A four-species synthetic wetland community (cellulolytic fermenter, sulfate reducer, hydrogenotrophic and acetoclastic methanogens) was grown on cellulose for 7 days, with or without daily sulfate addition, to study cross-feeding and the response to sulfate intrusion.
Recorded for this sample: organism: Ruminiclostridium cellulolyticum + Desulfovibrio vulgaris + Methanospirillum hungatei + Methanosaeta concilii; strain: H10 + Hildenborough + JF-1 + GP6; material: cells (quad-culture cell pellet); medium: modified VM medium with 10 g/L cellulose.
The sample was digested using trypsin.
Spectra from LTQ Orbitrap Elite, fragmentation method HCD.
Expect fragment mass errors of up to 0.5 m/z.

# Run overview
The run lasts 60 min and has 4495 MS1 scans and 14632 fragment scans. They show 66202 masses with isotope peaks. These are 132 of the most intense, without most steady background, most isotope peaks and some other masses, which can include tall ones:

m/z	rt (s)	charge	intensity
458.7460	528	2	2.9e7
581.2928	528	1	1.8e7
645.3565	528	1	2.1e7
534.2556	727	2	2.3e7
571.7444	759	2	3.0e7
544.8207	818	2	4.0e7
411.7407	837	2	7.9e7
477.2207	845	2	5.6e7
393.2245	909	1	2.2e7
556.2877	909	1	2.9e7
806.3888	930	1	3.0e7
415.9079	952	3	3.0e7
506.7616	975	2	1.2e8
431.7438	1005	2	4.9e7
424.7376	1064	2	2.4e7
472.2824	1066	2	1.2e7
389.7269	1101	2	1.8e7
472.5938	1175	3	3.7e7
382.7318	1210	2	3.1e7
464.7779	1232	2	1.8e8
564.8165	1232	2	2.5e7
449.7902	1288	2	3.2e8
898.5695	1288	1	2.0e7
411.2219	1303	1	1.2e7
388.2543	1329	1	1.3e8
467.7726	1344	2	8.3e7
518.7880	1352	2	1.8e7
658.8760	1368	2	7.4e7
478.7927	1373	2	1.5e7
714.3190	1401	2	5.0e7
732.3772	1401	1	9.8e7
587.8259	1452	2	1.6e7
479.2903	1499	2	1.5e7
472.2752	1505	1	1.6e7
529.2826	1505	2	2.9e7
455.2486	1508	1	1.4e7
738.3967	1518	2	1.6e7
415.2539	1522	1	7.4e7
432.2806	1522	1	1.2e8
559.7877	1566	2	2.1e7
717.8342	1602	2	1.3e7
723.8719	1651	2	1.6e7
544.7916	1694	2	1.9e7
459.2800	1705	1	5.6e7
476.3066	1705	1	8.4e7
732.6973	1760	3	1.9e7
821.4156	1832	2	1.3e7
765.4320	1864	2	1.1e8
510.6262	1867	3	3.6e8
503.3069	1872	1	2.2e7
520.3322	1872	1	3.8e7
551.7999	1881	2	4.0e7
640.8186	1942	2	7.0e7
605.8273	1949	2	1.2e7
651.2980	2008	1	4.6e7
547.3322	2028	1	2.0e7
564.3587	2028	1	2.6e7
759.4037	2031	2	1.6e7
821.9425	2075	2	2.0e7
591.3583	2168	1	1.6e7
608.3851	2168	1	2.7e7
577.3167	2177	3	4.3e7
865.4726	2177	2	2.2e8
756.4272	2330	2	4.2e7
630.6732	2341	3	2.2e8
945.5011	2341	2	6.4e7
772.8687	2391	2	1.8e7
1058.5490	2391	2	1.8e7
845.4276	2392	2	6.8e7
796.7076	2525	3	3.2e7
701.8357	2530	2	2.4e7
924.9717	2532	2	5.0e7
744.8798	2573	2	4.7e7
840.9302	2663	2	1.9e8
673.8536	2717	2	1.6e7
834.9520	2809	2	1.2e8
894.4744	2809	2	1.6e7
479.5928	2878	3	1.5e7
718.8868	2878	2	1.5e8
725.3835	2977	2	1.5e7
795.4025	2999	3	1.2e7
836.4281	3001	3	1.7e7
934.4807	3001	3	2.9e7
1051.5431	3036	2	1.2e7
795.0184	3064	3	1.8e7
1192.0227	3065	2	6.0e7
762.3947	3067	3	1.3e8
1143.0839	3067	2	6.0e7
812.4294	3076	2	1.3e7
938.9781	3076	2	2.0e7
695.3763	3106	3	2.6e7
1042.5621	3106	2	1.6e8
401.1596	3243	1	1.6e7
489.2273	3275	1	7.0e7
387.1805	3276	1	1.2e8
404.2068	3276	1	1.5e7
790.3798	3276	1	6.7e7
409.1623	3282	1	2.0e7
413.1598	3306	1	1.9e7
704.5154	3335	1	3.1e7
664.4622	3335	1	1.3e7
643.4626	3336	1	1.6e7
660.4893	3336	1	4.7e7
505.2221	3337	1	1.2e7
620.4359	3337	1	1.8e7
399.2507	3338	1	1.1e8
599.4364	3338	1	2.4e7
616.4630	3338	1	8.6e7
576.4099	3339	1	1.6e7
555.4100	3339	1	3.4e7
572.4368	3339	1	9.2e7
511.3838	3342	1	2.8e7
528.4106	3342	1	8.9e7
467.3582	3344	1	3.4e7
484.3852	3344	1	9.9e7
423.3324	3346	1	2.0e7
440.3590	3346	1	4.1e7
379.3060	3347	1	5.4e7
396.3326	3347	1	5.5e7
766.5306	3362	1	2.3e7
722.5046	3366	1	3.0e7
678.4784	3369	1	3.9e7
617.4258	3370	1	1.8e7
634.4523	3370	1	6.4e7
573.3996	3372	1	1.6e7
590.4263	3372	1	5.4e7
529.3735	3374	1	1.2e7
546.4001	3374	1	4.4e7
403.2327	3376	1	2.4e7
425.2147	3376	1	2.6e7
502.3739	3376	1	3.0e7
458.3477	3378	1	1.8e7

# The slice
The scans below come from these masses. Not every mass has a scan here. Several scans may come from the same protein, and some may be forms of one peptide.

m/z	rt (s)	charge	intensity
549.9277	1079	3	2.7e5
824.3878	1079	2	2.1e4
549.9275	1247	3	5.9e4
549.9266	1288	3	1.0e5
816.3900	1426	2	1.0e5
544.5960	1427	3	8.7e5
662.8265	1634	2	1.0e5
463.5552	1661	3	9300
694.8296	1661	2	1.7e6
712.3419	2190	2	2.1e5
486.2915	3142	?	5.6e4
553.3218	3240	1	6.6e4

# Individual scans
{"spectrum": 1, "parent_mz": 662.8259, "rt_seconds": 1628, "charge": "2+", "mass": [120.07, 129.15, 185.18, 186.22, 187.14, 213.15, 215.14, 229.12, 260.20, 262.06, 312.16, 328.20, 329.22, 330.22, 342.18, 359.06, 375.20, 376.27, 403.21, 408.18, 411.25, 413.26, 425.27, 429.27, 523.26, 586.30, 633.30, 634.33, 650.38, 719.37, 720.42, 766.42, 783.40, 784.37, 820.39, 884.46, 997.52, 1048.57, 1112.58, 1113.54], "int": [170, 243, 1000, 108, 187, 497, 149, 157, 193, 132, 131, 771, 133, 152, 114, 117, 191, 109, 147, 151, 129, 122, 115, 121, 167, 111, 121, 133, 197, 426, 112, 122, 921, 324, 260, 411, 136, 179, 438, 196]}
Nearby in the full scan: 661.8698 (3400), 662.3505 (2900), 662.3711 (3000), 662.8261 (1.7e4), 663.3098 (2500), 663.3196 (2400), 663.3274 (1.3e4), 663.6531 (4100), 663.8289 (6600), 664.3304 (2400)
Peak annotations: a2 185.18; y6 783.40; b3 328.20; b2 213.15; y9 1112.58; y7 884.46; y6 isotope 784.37; y9 isotope 1113.54; y4 523.26; y8 997.52; y2 262.06; y6-NH3 766.42; a4 413.26; y3 376.27
Best hit: IVDLTPYM[+15.9949]NKD, 99%

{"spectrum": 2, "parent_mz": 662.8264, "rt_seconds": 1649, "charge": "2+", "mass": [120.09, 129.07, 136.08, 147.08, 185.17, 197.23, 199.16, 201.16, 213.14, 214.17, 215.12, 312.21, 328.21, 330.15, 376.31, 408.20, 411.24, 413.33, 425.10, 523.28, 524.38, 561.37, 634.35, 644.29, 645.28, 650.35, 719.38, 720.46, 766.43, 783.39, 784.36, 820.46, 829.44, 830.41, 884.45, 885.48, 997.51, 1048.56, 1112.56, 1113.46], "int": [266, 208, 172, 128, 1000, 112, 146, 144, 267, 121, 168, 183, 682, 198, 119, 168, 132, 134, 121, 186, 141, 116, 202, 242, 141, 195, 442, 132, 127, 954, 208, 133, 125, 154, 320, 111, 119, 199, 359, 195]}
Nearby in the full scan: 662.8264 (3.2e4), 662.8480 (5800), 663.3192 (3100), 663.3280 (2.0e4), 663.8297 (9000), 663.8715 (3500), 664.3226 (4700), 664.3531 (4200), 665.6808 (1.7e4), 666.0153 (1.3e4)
The same precursor as scan 1 and at about the same time. Recurring here: scan 1's b2, b3, y3, y4, y6, y7, y8 and y9.
Peak annotations: a2 185.17; y6 783.39; b3 328.21; y9 1112.56; y7 884.45; b2 213.14; y6 isotope 784.36; y9 isotope 1113.46; y4 523.28; imm(Y) 136.08; a4 413.33; y6-NH3 766.43; y8 997.51; y3 376.31; y7 isotope 885.48
Best hit: IVDLTPYM[+15.9949]NKD, 99%

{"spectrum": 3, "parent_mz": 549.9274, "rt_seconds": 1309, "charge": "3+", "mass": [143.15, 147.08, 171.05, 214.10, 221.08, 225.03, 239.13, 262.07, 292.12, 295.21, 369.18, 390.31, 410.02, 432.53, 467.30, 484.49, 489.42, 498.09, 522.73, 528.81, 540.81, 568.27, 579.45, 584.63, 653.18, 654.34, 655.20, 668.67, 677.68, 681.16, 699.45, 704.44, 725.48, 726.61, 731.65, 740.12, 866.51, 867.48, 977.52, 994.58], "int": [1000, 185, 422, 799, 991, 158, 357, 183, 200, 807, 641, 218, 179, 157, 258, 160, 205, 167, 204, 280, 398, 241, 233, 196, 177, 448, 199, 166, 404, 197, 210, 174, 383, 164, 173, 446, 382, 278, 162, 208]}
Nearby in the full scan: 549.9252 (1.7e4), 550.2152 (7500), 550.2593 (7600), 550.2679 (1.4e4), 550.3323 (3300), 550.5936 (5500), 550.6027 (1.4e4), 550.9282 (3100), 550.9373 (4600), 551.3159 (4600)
Peak annotations: b2 295.21; y5 654.34; y12^2 677.68; y9^2 540.81; y6 725.48; b5 568.27; y3 390.31; b9 994.58; y5 isotope 655.20; y10^2 584.63; y1 147.08; y2 262.07; b9^2 498.09; y6 isotope 726.61; b9-NH3 977.52; y8^2 484.49
Best hit: FM[+15.9949]DASINQATYKDK, 99%

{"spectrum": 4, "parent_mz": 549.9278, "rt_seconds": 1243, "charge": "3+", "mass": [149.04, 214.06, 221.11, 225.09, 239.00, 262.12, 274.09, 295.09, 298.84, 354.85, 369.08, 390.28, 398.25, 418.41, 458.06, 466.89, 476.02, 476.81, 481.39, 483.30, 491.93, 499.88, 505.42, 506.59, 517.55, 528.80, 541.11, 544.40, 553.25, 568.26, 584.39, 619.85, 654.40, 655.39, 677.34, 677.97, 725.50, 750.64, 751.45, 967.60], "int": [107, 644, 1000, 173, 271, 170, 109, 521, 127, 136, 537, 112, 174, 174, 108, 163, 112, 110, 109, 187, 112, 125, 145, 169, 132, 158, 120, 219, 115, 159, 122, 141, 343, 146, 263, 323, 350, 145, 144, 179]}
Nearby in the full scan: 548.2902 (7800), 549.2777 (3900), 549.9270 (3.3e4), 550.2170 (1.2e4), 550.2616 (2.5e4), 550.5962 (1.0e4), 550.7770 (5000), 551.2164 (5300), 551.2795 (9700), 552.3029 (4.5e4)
Same precursor as scan 3. Recurring here: scan 3's b5, y2, y3, y5, y6, y9^2, y10^2 and y12^2.
Peak annotations: b2 295.09; y6 725.50; y5 654.40; y12^2 677.34; y8 967.60; b7^2 398.25; y7-H2O^2 418.41; y2 262.12; b5 568.26; y5 isotope 655.39; y11^2 619.85; y10^2 584.39; y9^2 541.11; y4 553.25; y3 390.28; b4 481.39
Best hit: FM[+15.9949]DASINQATYKDK, 99%

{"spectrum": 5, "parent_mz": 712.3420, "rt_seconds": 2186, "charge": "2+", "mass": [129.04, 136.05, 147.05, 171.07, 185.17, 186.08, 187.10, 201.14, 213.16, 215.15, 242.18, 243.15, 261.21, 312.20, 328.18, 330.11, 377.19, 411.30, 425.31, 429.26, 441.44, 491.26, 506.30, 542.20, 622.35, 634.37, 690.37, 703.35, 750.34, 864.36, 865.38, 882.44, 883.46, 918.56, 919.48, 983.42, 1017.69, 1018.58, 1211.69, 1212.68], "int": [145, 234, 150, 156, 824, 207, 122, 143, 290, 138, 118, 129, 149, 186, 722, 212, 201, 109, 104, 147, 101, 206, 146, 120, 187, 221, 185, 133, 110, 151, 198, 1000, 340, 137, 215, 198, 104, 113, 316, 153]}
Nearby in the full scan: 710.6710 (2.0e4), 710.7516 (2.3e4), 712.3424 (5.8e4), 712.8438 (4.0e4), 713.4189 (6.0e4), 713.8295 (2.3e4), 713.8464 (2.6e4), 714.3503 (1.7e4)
Relative to scan 2, this peptide measures about 99.03 Da heavier. The peaks in common include scan 2's b2 and b3. Shifted by that mass: that scan's y4 to 622.35 (y5 here), y6 to 882.44 (y7 here), y7 to 983.42 (y8 here), y9 to 1211.69 (y10 here).
Peak annotations: y7 882.44; a2 185.17; b3 328.18; y7 isotope 883.46; y10 1211.69; b2 213.16; imm(Y) 136.05; y4 491.26; y3 377.19; y7-NH3 865.38; y8 983.42; y5 622.35; y10 isotope 1212.68; y7-H2O 864.36; precursor-H2O^2 703.35; b5 542.20; b4 441.44
Best hit: IVDLTPYMNKDD, 99%

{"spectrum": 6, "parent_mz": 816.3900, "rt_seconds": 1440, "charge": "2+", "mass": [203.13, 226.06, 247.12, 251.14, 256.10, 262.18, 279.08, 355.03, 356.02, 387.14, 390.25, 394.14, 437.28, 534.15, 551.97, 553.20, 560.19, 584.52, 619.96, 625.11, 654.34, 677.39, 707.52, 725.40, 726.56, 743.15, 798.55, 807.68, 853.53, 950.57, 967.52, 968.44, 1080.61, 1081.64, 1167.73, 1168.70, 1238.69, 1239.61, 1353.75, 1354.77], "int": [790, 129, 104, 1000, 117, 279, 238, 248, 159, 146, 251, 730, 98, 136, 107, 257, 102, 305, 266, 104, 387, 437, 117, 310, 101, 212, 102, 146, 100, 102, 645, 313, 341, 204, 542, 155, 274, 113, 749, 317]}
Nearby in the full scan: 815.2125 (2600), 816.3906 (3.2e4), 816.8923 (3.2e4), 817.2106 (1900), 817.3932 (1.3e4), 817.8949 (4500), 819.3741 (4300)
Compared with scan 3, this peptide measures about 15.99 Da lighter. Recurring here: that scan's y2, y3, y5, y6, y10^2 and y12^2. Shifted by that mass: that scan's b2 to 279.08.
Peak annotations: a2 251.14; y12 1353.75; b3 394.14; y8 967.52; y10 1167.73; y12^2 677.39; y5 654.34; y9 1080.61; y12 isotope 1354.77; y8 isotope 968.44; y6 725.40; y10^2 584.52; y2 262.18; y11 1238.69; y11^2 619.96; y4 553.20; y3 390.25; b2 279.08; y13^2 743.15; y9 isotope 1081.64; y10 isotope 1168.70; precursor-H2O^2 807.68; b5-H2O 534.15; y11 isotope 1239.61; y6 isotope 726.56; y7 853.53; a4 437.28
Best hit: FMDASINQATYKDK, 99%

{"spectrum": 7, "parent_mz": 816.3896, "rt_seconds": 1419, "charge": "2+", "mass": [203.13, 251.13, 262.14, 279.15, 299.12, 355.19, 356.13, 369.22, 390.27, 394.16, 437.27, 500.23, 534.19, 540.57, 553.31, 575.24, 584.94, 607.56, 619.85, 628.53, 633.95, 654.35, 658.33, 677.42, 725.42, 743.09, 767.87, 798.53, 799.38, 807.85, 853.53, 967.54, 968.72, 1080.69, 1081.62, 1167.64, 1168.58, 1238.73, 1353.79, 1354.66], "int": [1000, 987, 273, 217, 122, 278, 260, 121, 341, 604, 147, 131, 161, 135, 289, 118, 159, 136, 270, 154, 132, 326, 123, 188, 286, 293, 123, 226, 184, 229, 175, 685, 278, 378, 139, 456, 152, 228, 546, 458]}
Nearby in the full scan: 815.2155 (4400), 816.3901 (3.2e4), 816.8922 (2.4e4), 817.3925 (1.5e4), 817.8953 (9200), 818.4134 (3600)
The same precursor as scan 6 and at about the same time. The peaks in common include scan 6's y8, y9, y10, y11, y11^2, y12, y12^2 and y13^2.
Peak annotations: a2 251.13; y8 967.54; b3 394.16; y12 1353.79; y12 isotope 1354.66; y10 1167.64; y9 1080.69; y3 390.27; y5 654.35; y13^2 743.09; y4 553.31; y6 725.42; y8 isotope 968.72; y2 262.14; y11^2 619.85; y11 1238.73; b2 279.15; y12^2 677.42; y7 853.53; b5-H2O 534.19; y10 isotope 1168.58; a4 437.27; y9 isotope 1081.62
Best hit: FMDASINQATYKDK, 99%

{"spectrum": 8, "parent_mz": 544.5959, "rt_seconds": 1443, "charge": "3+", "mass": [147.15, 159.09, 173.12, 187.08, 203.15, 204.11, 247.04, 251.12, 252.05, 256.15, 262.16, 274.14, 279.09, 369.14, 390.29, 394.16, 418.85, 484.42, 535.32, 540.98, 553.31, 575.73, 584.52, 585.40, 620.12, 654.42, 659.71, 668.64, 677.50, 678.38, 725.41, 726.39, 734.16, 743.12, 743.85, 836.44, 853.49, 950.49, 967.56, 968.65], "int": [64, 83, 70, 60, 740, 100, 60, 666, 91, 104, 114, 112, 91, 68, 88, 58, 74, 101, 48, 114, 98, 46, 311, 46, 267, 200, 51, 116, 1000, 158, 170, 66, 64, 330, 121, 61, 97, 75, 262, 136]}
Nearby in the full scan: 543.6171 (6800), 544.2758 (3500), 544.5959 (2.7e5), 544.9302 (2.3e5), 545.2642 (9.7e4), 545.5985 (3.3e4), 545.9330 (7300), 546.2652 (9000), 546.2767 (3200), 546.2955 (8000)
Same neutral mass as scan 6, at another charge and at about the same time. Shared peaks include that scan's y5, y6, y7, y8, y10^2, y11^2, y12^2 and y13^2.
Peak annotations: y12^2 677.50; a2 251.12; y13^2 743.12; y10^2 584.52; y11^2 620.12; y8 967.56; y5 654.42; y6 725.41; y8 isotope 968.65; y9^2 540.98; y2 262.16; y8^2 484.42; y4 553.31; y7 853.49; b2 279.09; y3 390.29; y6 isotope 726.39; y1 147.15; y7-NH3 836.44; b3 394.16; y4-H2O 535.32
Best hit: FMDASINQATYKDK, 99%

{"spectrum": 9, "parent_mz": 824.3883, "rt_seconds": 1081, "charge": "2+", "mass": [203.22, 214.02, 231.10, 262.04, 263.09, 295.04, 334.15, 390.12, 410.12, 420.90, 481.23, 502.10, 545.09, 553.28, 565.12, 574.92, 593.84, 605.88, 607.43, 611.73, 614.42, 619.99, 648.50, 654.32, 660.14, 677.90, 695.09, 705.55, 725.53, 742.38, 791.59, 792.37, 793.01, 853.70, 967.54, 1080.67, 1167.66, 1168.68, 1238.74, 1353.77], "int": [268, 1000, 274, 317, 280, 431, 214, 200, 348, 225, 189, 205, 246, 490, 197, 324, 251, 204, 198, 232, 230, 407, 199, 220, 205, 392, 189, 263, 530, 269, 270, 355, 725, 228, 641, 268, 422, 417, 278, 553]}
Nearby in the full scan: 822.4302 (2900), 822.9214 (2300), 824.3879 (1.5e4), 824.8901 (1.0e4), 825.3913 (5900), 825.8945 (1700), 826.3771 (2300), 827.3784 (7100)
The same neutral mass as scan 4, at another charge, but 3 min earlier. The peaks in common include scan 4's b4, y2, y3, y4, y5, y6, y8 and y11^2.
Peak annotations: y8 967.54; y12 1353.77; y6 725.53; y4 553.28; b2 295.04; y10 1167.66; y11^2 619.99; b3 410.12; y2 262.04; y11 1238.74; y9 1080.67; y7 853.70; y5 654.32; y3 390.12; b4 481.23
Best hit: FM[+15.9949]DASINQATYKDK, 99%

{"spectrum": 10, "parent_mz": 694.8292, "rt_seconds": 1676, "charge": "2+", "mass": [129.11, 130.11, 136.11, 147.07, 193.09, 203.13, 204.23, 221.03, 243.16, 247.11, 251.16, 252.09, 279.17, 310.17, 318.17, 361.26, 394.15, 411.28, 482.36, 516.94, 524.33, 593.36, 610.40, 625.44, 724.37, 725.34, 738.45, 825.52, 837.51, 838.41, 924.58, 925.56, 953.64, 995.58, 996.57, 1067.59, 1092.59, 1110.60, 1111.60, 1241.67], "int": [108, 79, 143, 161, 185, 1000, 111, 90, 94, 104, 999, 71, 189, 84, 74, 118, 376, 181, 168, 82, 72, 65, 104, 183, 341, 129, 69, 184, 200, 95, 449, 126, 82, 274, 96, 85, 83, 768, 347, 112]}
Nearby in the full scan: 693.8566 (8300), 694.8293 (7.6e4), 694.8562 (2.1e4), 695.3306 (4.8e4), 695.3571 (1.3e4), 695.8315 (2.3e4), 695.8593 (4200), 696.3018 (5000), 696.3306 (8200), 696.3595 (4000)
Against scan 7, the neutral mass is about 243.12 Da lighter. The peaks in common include scan 7's b2 and b3. Shifted by that mass: scan 7's y3 to 147.07 (y1 here), y4 to 310.17 (y2 here), y5 to 411.28 (y3 here), y6 to 482.36 (y4 here), y7 to 610.40 (y5 here).
Peak annotations: a2 251.16; y10 1110.60; y8 924.58; b3 394.15; y10 isotope 1111.60; y6 724.37; y9 995.58; y7 837.51; b2 279.17; y3 411.28; y4 482.36; y1 147.07; imm(Y) 136.11; y6 isotope 725.34; y8 isotope 925.56; y11 1241.67; y1-H2O 129.11; y5 610.40; y9 isotope 996.57; y7 isotope 838.41; y2 310.17; y10-H2O 1092.59; a5 524.33; y5-NH3 593.36
Best hit: FMDASINQATYK, 99%

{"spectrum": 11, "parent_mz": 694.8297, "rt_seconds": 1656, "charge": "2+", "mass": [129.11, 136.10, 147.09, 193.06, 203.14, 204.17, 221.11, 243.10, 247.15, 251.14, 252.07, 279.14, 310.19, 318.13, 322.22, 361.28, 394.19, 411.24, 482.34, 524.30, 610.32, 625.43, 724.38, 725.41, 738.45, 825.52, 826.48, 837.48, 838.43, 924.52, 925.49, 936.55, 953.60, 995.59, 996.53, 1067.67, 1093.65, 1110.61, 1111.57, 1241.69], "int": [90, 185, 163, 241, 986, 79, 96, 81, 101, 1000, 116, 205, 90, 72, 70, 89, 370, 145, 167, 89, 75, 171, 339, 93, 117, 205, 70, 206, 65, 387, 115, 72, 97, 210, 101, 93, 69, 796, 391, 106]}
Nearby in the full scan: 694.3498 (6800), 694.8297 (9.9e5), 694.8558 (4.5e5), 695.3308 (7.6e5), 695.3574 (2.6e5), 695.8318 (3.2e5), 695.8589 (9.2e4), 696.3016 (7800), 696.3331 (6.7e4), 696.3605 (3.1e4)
The same precursor as scan 10 and at about the same time. The peaks in common include that scan's y4, y5, y6, y7, y8, y9, y10 and y11.
Peak annotations: a2 251.14; y10 1110.61; y10 isotope 1111.57; y8 924.52; b3 394.19; y6 724.38; y9 995.59; y7 837.48; b2 279.14; imm(Y) 136.10; y4 482.34; y1 147.09; y3 411.24; y8 isotope 925.49; y11 1241.69; y9 isotope 996.53; y6 isotope 725.41; y1-H2O 129.11; y2 310.19; a5 524.30; y5 610.32; y10-NH3 1093.65; y7 isotope 838.43
Best hit: FMDASINQATYK, 99%

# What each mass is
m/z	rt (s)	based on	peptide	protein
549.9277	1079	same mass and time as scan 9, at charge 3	FM[+15.9949]DASINQATYKDK	Extracellular solute-binding protein family 1 (B8HZZ0)
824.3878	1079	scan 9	FM[+15.9949]DASINQATYKDK	Extracellular solute-binding protein family 1 (B8HZZ0)
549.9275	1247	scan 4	FM[+15.9949]DASINQATYKDK	Extracellular solute-binding protein family 1 (B8HZZ0)
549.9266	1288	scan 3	FM[+15.9949]DASINQATYKDK	Extracellular solute-binding protein family 1 (B8HZZ0)
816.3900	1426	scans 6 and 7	FMDASINQATYKDK	Extracellular solute-binding protein family 1 (B8HZZ0)
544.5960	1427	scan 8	FMDASINQATYKDK	Extracellular solute-binding protein family 1 (B8HZZ0)
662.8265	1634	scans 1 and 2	IVDLTPYM[+15.9949]NKD	Extracellular solute-binding protein family 1 (B8HZZ0)
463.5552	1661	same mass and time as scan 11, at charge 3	FMDASINQATYK	Extracellular solute-binding protein family 1 (B8HZZ0)
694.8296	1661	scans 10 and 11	FMDASINQATYK	Extracellular solute-binding protein family 1 (B8HZZ0)
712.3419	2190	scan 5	IVDLTPYMNKDD	Extracellular solute-binding protein family 1 (B8HZZ0)
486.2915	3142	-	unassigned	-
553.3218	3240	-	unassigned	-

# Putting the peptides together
- Scans 1, 2, 3, 4, 5, 6, 7, 8, 9, 10 and 11: 4 peptides of Extracellular solute-binding protein family 1 (Ccel_1133, B8HZZ0). These scans cover residues 133-144 and 149-162 of its 451 residues.